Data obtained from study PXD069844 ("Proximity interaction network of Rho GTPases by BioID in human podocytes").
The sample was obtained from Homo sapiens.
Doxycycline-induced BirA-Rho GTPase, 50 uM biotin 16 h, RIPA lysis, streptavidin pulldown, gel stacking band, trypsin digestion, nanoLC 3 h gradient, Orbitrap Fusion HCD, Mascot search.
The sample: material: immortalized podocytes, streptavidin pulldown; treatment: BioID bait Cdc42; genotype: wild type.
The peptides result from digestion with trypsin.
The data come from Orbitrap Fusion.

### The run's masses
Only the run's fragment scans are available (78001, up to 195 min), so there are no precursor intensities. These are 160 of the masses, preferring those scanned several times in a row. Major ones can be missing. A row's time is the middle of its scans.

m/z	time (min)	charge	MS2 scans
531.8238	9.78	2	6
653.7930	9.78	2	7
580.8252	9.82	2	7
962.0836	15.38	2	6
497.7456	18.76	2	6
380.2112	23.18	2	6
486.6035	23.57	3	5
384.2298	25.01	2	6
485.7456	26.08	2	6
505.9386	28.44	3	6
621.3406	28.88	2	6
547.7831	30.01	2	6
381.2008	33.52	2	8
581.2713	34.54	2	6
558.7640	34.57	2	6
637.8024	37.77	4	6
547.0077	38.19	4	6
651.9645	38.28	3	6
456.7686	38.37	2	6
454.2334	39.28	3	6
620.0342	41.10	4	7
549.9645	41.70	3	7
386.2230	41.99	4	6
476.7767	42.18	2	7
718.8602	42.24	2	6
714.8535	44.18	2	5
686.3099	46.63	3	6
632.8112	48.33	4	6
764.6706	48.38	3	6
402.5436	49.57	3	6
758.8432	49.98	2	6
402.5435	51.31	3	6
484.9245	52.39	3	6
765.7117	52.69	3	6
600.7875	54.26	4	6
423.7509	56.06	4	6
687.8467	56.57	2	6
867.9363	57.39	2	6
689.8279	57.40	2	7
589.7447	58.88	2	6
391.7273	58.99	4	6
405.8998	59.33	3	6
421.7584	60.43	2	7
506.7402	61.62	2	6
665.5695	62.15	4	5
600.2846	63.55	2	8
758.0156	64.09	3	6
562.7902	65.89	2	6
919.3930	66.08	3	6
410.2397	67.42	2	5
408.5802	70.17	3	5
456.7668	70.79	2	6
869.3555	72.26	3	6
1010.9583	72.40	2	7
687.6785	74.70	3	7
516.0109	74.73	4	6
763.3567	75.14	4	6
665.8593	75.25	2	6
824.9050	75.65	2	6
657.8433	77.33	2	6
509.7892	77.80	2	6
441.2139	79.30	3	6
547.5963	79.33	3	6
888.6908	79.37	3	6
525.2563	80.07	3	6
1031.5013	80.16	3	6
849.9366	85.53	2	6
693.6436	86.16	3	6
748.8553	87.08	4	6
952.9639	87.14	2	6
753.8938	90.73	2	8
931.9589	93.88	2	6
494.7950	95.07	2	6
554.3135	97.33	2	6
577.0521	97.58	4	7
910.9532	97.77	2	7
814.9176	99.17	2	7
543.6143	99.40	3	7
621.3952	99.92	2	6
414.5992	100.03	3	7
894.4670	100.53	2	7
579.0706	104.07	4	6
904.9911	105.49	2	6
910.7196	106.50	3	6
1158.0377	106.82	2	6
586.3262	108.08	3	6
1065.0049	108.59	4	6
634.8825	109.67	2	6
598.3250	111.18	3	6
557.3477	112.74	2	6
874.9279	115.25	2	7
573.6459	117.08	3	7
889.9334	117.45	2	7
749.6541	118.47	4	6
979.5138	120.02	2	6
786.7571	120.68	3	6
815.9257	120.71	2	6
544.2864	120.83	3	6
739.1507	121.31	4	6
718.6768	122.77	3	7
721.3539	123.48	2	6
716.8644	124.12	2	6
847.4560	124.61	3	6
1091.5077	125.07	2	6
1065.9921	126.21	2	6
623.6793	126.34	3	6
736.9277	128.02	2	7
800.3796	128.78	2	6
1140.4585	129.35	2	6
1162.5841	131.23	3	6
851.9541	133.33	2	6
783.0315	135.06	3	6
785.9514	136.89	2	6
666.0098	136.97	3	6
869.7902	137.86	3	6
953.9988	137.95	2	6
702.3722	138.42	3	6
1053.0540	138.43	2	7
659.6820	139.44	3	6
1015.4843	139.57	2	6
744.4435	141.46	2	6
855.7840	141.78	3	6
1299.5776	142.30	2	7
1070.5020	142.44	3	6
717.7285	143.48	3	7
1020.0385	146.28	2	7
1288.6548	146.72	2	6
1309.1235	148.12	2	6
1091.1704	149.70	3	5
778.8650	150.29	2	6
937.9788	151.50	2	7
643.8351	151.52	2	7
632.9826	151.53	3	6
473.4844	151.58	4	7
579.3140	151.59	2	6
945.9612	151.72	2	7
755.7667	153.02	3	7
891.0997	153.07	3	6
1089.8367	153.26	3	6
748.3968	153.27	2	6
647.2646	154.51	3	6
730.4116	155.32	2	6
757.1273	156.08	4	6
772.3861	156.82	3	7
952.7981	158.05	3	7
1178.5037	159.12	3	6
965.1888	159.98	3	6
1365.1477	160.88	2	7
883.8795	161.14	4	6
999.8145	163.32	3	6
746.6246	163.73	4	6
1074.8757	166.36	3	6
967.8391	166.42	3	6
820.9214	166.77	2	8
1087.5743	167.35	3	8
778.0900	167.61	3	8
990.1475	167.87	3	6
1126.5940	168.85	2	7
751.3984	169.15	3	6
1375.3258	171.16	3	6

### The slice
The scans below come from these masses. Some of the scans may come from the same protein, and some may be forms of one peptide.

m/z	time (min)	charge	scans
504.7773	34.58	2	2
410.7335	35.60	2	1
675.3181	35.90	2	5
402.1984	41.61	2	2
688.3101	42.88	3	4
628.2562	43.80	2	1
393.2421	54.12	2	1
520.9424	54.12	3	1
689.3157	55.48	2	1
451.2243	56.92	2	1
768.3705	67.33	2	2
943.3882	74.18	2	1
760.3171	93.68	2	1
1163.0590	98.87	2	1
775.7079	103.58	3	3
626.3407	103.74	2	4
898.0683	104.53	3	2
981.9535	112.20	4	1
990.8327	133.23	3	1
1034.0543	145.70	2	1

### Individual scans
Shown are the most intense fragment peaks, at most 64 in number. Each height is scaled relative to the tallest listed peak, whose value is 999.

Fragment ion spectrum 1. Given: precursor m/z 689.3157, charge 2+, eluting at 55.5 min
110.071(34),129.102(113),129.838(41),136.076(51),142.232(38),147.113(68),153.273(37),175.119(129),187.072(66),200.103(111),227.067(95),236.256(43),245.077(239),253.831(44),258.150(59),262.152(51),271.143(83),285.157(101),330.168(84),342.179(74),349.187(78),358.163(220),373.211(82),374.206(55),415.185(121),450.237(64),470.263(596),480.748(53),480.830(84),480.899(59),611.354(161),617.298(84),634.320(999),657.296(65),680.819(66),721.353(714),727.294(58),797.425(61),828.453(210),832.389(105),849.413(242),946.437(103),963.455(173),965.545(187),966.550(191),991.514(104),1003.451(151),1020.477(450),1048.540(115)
Peak labels: y1 175.119, b2-18 227.067, b2 245.077, y2 262.152, internal LGN 285.157, a3 330.168, y3 349.187, b3 358.163, b4 415.185, y4 450.237, y6-17 617.298, y6 634.320, y7 721.353, b7-17 727.294, y8-17 832.389, y8 849.413, y9-17 946.437, y9 963.455, y10-17 1003.451, y10 1020.477
Candidate sequences:
1. [+27.9949]-SELGNQSPSTSSR - probable, 85%
2. S[+27.9949]ELGNQSPSTSSR - unlikely, 5%
These differ only in where the modification sits.

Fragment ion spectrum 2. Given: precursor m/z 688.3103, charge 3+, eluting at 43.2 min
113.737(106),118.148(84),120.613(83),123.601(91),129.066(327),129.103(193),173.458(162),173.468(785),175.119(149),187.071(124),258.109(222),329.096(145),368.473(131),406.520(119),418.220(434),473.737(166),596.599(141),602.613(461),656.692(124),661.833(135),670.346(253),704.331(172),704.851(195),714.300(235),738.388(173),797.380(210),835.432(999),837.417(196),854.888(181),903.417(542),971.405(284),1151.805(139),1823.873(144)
Peak labels: b2 129.066, y1 175.119, internal GE 187.071, b3 258.109, y8^2 418.220, y9-17^2 473.737, y17^3 602.613, y13^2 704.331, y7 738.388, y15^2 797.380, y8 835.432, y16^2 854.888, y17^2 903.417, b10 971.405
Candidate sequences:
1. AGEPDGESLDEQPSSSSSKR - probable, 90%

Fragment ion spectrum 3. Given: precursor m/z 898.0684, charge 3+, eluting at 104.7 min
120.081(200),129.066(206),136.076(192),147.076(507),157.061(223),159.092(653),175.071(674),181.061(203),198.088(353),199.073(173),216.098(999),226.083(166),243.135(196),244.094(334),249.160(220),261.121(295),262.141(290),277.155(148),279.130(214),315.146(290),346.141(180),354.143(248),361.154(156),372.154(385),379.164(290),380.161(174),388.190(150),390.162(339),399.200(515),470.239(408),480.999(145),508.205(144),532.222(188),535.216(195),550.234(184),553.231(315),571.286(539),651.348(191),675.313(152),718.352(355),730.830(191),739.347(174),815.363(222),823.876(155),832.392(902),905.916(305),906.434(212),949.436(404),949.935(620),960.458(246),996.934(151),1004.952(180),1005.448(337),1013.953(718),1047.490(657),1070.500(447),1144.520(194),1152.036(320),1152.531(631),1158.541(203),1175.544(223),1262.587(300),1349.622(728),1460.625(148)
Peak labels: imm F 120.081, imm Y 136.076, a2 147.076, b2-18 157.061, imm W 159.092, b2 175.071, internal SQ-18 198.088, internal SQ 216.098, internal IE 243.135, b3-18 244.094, internal YI-28 249.160, y2 262.141, internal YI 277.155, internal WQ 315.146, internal SQY-18 361.154, b4-18 372.154, internal SQY 379.164, b4 390.162, y3 399.200, y4 470.239, b5-18 535.216, internal ESFW 550.234, b5 553.231, y5 571.286, y12^2 675.313, y6 718.352, y13-17^2 730.830, y13^2 739.347, y7-17 815.363, y14-17^2 823.876, y7 832.392, y15^2 905.916, y16^2 949.436, y16^2 M+1 949.935, y8 960.458, y17-18^2 1004.952, y17-17^2 1005.448, y17^2 1013.953, y9 1047.490, y18^2 1070.500, y19^2 1152.036, y19^2 M+1 1152.531, y10-17 1158.541, y10 1175.544, y11 1262.587, y12 1349.622, y13-17 1460.625
Candidate sequences:
1. SSSQYIESFWQSSQSQNFTAHDK - confident, 99%

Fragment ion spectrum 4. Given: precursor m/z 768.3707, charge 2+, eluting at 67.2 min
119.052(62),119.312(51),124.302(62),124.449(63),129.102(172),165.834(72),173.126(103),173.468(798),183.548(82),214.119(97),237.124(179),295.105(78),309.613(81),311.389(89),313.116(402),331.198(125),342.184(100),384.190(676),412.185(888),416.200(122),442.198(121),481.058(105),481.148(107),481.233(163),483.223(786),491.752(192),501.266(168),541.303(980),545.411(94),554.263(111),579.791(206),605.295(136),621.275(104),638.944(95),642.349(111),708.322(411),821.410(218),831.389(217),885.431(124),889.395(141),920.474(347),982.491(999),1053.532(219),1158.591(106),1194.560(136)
Peak labels: y1-18 129.102, internal NV 214.119, b3-18 295.105, b3 313.116, a4 384.190, b4 412.185, internal PGDAT 442.198, b5 483.223, y10^2 491.752, y5 541.303, b6 554.263, y6 642.349, b8 708.322, y9 885.431, y10 982.491, y11 1053.532
Candidate sequences:
1. [-17.0265]-QSNVAAPGDATPPAEK - confident, 99%

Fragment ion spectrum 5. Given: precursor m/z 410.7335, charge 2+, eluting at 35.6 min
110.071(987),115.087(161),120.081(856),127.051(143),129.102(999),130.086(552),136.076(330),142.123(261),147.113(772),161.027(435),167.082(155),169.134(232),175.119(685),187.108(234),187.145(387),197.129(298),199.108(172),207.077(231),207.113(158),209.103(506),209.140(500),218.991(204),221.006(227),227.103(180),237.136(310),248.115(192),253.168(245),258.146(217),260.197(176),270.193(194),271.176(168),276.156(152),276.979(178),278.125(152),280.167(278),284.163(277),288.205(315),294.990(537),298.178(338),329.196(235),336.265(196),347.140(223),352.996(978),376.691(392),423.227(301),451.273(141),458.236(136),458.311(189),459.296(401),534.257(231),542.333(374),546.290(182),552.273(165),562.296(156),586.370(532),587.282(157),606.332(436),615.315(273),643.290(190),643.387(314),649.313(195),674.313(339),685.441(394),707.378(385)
Peak labels: y1-18 129.102, y1-17 130.086, y1 147.113, a2 187.145, b2-18 197.129, y2 260.197, b3-64 298.178, y4 459.296, y5-64 542.333, y5 606.332, y6 707.378
Candidate sequences:
1. LTM[+15.9949]AQLK - probable, 90%
Probably co-isolated: FSEEGPR/2 at m/z 411.19, with y1 175.119, y3 329.196, y4 458.236, y5 587.282, y6 674.313

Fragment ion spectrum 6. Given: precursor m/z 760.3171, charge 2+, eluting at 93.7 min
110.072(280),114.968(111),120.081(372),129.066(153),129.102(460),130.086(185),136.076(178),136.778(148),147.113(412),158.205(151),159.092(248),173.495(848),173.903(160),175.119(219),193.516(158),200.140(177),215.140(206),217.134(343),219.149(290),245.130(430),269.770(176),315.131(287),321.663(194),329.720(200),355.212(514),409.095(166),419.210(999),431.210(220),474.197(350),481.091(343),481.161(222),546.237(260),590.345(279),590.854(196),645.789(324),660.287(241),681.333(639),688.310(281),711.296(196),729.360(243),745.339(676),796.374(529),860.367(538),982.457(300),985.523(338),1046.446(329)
Peak labels: imm F 120.081, imm W 159.092, y1 175.119, y3-64 355.212, y3 419.210, internal PFW 431.210, b5 474.197, internal DPFW 546.237, y11^2 645.789, b6 660.287, y7-64 681.333, y6 688.310, y7 745.339, y8 860.367, y9 1046.446
Candidate sequences:
1. GGDPFWDGPGDPM[+15.9949]R - confident, 99%

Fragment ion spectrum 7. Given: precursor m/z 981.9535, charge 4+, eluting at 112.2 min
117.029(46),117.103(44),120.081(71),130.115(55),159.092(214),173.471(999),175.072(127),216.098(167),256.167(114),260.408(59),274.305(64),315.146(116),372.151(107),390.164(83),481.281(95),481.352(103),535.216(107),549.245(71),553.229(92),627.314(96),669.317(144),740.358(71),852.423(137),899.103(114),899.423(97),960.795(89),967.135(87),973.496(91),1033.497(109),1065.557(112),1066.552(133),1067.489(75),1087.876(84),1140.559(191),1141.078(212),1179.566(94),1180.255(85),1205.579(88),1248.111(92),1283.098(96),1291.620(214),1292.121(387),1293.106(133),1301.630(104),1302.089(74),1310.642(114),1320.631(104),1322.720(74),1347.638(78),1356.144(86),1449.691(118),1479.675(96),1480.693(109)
Peak labels: imm F 120.081, imm W 159.092, b2 175.072, b4-18 372.151, b4 390.164, b5-18 535.216, internal SFWQ 549.245, b5 553.229, y6 669.317, y10 1065.557, y10 M+1 1066.552, y20^2 1140.559, y22^2 1248.111, y23-17^2 1283.098, y23^2 1291.620, y23^2 M+1 1292.121
Candidate sequences:
1. SSSQYIESFWQSSQSQNFTAHDK[+58.0055]QPSVLSSGYQK - unlikely, 35%

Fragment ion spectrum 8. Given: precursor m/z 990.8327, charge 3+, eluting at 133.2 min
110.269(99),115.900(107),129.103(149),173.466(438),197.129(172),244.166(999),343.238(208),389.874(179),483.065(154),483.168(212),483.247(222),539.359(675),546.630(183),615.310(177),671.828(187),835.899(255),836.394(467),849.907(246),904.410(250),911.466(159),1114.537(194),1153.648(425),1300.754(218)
Peak labels: y1-18 129.103, internal PV 197.129, y2 244.166, y3 343.238, y5 539.359, b14^2 671.828, b17^2 835.899, b17^2 M+1 836.394, b12 1114.537, y11 1153.648
Candidate sequences:
1. NGAAGPHSPDPLLDEQAFGDLTDLPVVPK - probable, 90%

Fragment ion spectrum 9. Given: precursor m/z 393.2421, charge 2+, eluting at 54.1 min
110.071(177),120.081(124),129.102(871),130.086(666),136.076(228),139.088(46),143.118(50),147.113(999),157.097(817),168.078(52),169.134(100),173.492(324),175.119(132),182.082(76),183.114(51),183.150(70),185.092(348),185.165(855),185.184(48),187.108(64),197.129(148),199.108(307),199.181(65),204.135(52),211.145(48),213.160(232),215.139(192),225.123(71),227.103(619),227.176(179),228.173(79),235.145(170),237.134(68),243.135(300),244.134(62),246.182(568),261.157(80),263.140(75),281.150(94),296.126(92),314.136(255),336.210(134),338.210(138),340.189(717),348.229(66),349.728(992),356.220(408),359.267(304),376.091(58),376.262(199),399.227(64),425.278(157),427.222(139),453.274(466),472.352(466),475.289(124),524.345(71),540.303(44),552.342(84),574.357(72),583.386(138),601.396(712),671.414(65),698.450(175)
Peak labels: y1-18 129.102, y1-17 130.086, y1 147.113, a2 157.097, b2 185.092, internal LV-28 185.165, internal PE-28 199.108, internal IL-28 199.181, internal LV 213.160, internal EI-28 215.139, internal EI-18 225.123, internal PE 227.103, internal IL 227.176, y2-18 228.173, internal EI 243.135, y2 246.182, b3-18 296.126, b3 314.136, internal EIL-18 338.210, internal PEI 340.189, y6^2 349.728, internal EIL 356.220, y3 359.267, a4 399.227, b4 427.222, internal PEIL 453.274, y4 472.352, b5 540.303, internal PEILV 552.342, y5-18 583.386, y5 601.396, y6 698.450
Candidate sequences:
1. SPEILVK - confident, 99%
Probably co-isolated: LPVTINK/2 at m/z 392.75, with b2 211.145, y2 261.157, y4 475.289, b5 524.345, y5 574.357, y6 671.414

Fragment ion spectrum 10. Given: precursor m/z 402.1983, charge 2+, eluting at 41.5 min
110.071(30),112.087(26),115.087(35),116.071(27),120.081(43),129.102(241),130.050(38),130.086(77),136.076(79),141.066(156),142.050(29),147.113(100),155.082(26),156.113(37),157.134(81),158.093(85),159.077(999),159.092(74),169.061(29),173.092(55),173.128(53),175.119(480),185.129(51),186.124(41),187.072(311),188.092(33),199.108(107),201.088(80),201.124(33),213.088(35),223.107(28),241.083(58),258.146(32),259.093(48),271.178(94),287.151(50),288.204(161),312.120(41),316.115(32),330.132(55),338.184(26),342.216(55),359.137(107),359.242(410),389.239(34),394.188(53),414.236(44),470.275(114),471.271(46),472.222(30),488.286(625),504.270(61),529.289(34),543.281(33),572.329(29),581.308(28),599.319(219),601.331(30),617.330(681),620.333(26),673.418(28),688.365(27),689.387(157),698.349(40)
Peak labels: imm R-17 112.087, internal AL-28 157.134, y1-17 158.093, a2 159.077, b2-18 169.061, internal AE-28 173.092, y1 175.119, internal AL 185.129, b2 187.072, internal AE 201.088, internal EE-18 241.083, internal EE 259.093, y2-17 271.178, y2 288.204, internal AEE-18 312.120, b3 316.115, internal AEE 330.132, y3-17 342.216, y3 359.242, y4-18 470.275, y4 488.286, y5-18 599.319, y5 617.330, y6 688.365
Candidate sequences:
1. DAEEALR - confident, 99%

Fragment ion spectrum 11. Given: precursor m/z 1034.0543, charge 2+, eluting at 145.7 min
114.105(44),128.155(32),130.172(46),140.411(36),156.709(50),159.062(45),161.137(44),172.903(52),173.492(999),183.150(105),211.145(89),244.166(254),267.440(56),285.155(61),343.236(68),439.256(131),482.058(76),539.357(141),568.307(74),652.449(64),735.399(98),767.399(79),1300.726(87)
Relative to scan 8, the neutral mass is about 903.38 Da lighter. Recurring here: scan 8's y2, y3 and y5.
Peak labels: a2 183.150, b2 211.145, y2 244.166, y3 343.236, b4 439.256, y5 539.357, b5 568.307, y6 652.449, b7 767.399, y12 1300.726
Candidate sequences:
1. PLLDEQAFGDLTDLPVVPK - probable, 90%

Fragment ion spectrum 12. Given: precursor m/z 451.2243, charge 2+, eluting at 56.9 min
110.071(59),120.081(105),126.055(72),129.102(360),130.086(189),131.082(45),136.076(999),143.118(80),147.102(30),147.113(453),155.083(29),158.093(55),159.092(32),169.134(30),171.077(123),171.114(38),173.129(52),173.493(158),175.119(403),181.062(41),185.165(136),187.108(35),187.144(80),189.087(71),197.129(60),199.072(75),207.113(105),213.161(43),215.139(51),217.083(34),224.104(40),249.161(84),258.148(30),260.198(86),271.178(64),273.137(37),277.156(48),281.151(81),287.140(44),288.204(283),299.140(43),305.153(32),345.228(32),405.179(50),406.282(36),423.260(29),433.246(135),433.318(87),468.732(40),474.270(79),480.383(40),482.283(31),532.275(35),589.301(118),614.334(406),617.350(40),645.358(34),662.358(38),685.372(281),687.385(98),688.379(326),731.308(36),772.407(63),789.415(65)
Peak labels: imm Y 136.076, y1-17 158.093, y1 175.119, a2 189.087, b2-18 199.072, b2 217.083, y2-17 271.178, y2 288.204, y4 614.334, y5 685.372, y6 772.407
Candidate sequences:
1. ESAYYLR - confident, 98%

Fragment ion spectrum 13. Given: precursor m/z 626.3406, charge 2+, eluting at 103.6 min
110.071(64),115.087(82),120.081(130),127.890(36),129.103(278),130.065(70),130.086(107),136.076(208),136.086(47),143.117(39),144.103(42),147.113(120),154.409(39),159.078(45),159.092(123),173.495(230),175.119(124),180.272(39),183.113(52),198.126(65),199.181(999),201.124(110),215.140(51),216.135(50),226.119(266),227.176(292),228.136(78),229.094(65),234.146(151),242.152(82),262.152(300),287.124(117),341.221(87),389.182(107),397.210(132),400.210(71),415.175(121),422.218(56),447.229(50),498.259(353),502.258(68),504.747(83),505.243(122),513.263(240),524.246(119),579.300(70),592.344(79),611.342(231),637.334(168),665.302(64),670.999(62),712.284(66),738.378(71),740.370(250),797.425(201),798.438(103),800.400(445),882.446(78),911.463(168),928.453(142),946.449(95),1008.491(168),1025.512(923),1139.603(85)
Peak labels: y1-18 129.103, y1-17 130.086, imm Y 136.076, y1 147.113, imm W 159.092, a2 199.181, internal LT 215.140, y2-18 216.135, b2 227.176, internal LN 228.136, internal NN 229.094, y2 234.146, b3 341.221, y3 397.210, internal NNW 415.175, y7-18^2 447.229, y4 498.259, y8-17^2 504.747, y8^2 513.263, y5 611.342, y6 797.425, y7 911.463, y8-17 1008.491, y8 1025.512
Candidate sequences:
1. LLNNWLTYSK - confident, 99%

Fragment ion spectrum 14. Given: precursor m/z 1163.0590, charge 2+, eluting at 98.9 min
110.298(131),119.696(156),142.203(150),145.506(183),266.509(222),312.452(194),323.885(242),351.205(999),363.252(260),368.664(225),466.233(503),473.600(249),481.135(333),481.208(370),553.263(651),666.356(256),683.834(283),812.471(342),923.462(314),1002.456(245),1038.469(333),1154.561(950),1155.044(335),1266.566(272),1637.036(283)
Peak labels: y3 351.205, y4 466.233, y5 553.263, y6 666.356, y8 923.462, y9 1038.469, p-17^2 1154.561, y11 1266.566
Candidate sequences:
1. ATQDSDTVKLEVDQELSN[+0.9840]GFK - probable, 90%

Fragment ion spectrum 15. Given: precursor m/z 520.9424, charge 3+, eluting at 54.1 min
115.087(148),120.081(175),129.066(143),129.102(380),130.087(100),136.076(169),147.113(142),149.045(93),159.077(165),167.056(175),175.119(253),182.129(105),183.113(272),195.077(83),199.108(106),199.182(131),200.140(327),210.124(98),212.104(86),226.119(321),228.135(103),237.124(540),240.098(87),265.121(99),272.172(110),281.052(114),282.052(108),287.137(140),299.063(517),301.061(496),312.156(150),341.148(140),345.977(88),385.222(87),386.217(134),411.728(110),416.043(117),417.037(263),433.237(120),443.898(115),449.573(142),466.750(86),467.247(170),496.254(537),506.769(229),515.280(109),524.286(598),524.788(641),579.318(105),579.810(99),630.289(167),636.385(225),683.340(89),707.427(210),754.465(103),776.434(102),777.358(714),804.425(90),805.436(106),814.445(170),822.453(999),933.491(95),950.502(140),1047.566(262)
Peak labels: imm F 120.081, y1 175.119, a2 200.140, b2-18 210.124, b2 228.135, internal TGQ 287.137, b3-17 312.156, internal PQN[+0.9840] 341.148, y7^2 411.728, y8-18^2 466.750, y8-17^2 467.247, b5-18 496.254, y9-18^2 515.280, y9^2 524.286, y9^2 M+1 524.788, y10-18^2 579.318, y10-17^2 579.810, y5 636.385, y6 707.427, y7-18 804.425, y7-17 805.436, y7 822.453, y8-17 933.491, y8 950.502, y9 1047.566
Candidate sequences:
1. QVTGQPQN[+0.9840]ASFVKR - confident, 99%

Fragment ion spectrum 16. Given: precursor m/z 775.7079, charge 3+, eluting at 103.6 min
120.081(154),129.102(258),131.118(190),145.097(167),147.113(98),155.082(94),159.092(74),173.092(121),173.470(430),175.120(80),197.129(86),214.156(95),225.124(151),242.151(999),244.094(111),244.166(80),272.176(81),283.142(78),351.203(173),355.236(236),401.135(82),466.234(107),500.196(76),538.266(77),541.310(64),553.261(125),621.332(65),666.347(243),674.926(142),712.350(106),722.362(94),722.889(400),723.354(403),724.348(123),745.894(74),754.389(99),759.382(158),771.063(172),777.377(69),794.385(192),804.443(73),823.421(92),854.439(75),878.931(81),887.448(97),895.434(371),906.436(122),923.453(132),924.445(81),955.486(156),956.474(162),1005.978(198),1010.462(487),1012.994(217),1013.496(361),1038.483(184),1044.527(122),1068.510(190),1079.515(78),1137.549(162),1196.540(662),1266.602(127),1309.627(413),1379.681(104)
The same neutral mass as scan 14, in a different charge state, but 5 min later. Shared peaks include that scan's y3, y4, y5, y6, y8 and y9.
Peak labels: imm F 120.081, y1-18 129.102, a2 145.097, y1 147.113, b2-18 155.082, b2 173.092, b3-18 283.142, y3 351.203, y4 466.234, y5 553.261, y6 666.347, y13^2 754.389, y7-18 777.377, y15^2 854.439, y8-17 906.436, y8 923.453, y17^2 955.486, y18^2 1012.994, y18^2 M+1 1013.496, y9 1038.483, y19-17^2 1068.510, y10 1137.549, y11 1266.602, y12 1379.681
Candidate sequences:
1. ATQDSDTVKLEVDQELSN[+0.9840]GFK - confident, 99%

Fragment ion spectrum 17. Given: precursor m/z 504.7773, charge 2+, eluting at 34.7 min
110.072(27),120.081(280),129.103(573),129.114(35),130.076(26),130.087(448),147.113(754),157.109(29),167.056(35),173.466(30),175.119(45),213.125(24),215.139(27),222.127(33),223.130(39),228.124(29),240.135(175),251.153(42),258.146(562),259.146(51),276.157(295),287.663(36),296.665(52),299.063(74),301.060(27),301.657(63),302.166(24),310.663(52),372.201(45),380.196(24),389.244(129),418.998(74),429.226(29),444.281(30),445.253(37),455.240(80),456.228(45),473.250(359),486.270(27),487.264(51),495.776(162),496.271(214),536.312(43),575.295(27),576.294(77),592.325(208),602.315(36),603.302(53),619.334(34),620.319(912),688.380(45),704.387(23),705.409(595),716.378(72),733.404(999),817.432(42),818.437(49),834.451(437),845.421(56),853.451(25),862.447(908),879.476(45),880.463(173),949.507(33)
Peak labels: imm F 120.081, y1-18 129.103, a1 129.114, y1-17 130.087, y1 147.113, b4-18^2 228.124, y2-18 258.146, y2 276.157, b5-18^2 301.657, b5^2 310.663, b3 372.201, y3 389.244, a4 445.253, b4-18 455.240, b4-17 456.228, b4 473.250, p-18^2 495.776, p-17^2 496.271, y4 536.312, a5 592.325, b5-18 602.315, b5 620.319, a6 705.409, b6-17 716.378, b6 733.404, a7 834.451, b7-17 845.421, b7 862.447
Candidate sequences:
1. RSQTFLEK - confident, 99%

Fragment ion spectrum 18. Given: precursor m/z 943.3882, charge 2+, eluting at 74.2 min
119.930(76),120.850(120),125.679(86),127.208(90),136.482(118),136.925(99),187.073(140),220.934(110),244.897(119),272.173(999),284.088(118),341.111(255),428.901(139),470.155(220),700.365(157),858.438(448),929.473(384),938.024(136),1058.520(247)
Peak labels: internal GE 187.073, y2 272.173, b3 284.088, b4 341.111, b5 470.155, y6 700.365, y8 858.438, y9 929.473, y10 1058.520
Candidate sequences:
1. AN[-17.0265]DGEGGDEEAGTEEAVPR - possible, 40%

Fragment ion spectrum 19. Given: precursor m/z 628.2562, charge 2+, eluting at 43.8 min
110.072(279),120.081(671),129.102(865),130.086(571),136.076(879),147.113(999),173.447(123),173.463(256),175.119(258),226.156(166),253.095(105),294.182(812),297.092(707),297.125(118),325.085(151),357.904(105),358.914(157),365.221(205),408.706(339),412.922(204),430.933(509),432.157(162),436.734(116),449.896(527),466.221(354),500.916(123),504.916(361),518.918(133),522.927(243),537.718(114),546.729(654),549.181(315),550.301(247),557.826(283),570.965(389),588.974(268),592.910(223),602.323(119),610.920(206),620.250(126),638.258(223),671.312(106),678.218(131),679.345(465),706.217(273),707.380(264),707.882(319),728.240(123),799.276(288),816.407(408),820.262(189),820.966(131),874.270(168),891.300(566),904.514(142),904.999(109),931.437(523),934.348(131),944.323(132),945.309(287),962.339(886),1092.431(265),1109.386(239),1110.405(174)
Peak labels: imm H 110.072, imm F 120.081, y1-18 129.102, y1-17 130.086, imm Y 136.076, y1 147.113, internal DH 253.095, y2 294.182, a2 297.092, b2 325.085, y3 365.221, y7^2 408.706, y8^2 466.221, y9-18^2 537.718, y9^2 546.729, y5 550.301, y6 679.345, b5 706.217, y7 816.407, b6 820.262, b7-17 874.270, b7 891.300, y8 931.437, a8 934.348, b8-18 944.323, b8-17 945.309, b8 962.339
Candidate sequences:
1. YC[+58.0055]DHENAAFK - confident, 99%

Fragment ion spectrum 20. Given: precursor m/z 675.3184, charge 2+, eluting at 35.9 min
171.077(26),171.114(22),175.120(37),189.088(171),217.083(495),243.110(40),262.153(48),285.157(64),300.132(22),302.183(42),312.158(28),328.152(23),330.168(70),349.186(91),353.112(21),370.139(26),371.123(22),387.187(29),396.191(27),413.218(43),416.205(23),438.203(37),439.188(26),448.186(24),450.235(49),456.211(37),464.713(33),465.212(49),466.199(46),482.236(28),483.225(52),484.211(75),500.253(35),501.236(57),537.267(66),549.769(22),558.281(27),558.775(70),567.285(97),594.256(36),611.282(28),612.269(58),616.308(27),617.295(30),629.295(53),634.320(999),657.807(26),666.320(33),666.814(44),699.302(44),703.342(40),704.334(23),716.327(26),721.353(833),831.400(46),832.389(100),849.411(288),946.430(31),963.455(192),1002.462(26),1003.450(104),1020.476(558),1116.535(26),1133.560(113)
Relative to scan 1, the neutral mass is about 27.99 Da lighter. The peaks in common include scan 1's y2, y3, y4, y6, y7, y8, y9 and y10. Moved by the same mass: scan 1's b2 to 217.083, b3 to 330.168, b4 to 387.187.
Peak labels: internal LG 171.114, y1 175.120, a2 189.088, b2 217.083, internal NQ 243.110, y2 262.153, internal LGN 285.157, internal GNQ 300.132, b3-18 312.158, b3 330.168, y3 349.186, b4 387.187, internal LGNQ 413.218, y8-18^2 416.205, y4 450.235, y9^2 482.236, b5-18 483.225, b5-17 484.211, b5 501.236, y5 537.267, y11-18^2 558.281, y11-17^2 558.775, y11^2 567.285, b6-18 611.282, b6-17 612.269, y6-18 616.308, y6-17 617.295, b6 629.295, y6 634.320, p-18^2 666.320, p-17^2 666.814, b7-17 699.302, y7-18 703.342, b7 716.327, y7 721.353, y8-18 831.400, y8-17 832.389, y8 849.411, y9-17 946.430, y9 963.455, y10-18 1002.462, y10-17 1003.450, y10 1020.476, y11-17 1116.535, y11 1133.560
Candidate sequences:
1. SELGNQSPSTSSR - confident, 99%

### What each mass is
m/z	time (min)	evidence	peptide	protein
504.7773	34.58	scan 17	RSQTFLEK	TOR1AIP1
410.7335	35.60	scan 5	LTM[+15.9949]AQLK	SRP72
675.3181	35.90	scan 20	SELGNQSPSTSSR	TOR1AIP1
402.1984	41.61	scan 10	DAEEALR	TOR1AIP1
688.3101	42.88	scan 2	AGEPDGESLDEQPSSSSSKR	CDC42EP4
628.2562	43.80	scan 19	YC[+58.0055]DHENAAFK	TOR1AIP1 (or a close relative)
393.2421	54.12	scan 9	SPEILVK	PPP1R10
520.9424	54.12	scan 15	QVTGQPQN[+0.9840]ASFVKR	TOR1AIP1
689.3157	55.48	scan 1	[+27.9949]-SELGNQSPSTSSR (site uncertain)	TOR1AIP1
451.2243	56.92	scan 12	ESAYYLR	TOR1AIP1
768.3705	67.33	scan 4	[-17.0265]-QSNVAAPGDATPPAEK	PPP1R10
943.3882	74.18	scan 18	AN[-17.0265]DGEGGDEEAGTEEAVPR (only a guess)	CDC42EP4, if the peptide is right
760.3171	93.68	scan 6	GGDPFWDGPGDPM[+15.9949]R	PPP1R10
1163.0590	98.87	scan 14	ATQDSDTVKLEVDQELSN[+0.9840]GFK	TOR1AIP1
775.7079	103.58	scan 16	ATQDSDTVKLEVDQELSN[+0.9840]GFK	TOR1AIP1
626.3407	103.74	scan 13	LLNNWLTYSK	PPP1R10
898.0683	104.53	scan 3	SSSQYIESFWQSSQSQNFTAHDK	TOR1AIP1
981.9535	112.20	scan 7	SSSQYIESFWQSSQSQNFTAHDK[+58.0055]QPSVLSSGYQK (only a guess)	TOR1AIP1, if the peptide is right
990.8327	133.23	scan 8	NGAAGPHSPDPLLDEQAFGDLTDLPVVPK	CDC42EP4
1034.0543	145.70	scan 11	PLLDEQAFGDLTDLPVVPK	CDC42EP4

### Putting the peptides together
- Scans 1, 3, 10, 12, 14, 15, 16, 17, 19 and 20: 8 peptides of Torsin-1A-interacting protein 1 (TOR1AIP1, Q5JTV8). These scans cover residues 101-107, 252-274, 309-335, 389-396, 417-423, 450-470 and 495-504 of its 583 residues. 1 of the peptides could also come from a close relative. Scan 7 may belong here too.
- Scans 2, 8 and 11: 3 peptides of Cdc42 effector protein 4 (CDC42EP4, Q9H3Q1). These scans cover residues 57-76 and 167-195 of its 356 residues. Scan 18 may belong here too.
- Scans 4, 6, 9 and 13: 4 peptides of Serine/threonine-protein phosphatase 1 regulatory subunit 10 (PPP1R10, Q96QC0). These scans cover residues 59-65, 74-83, 246-261 and 675-688 of its 940 residues.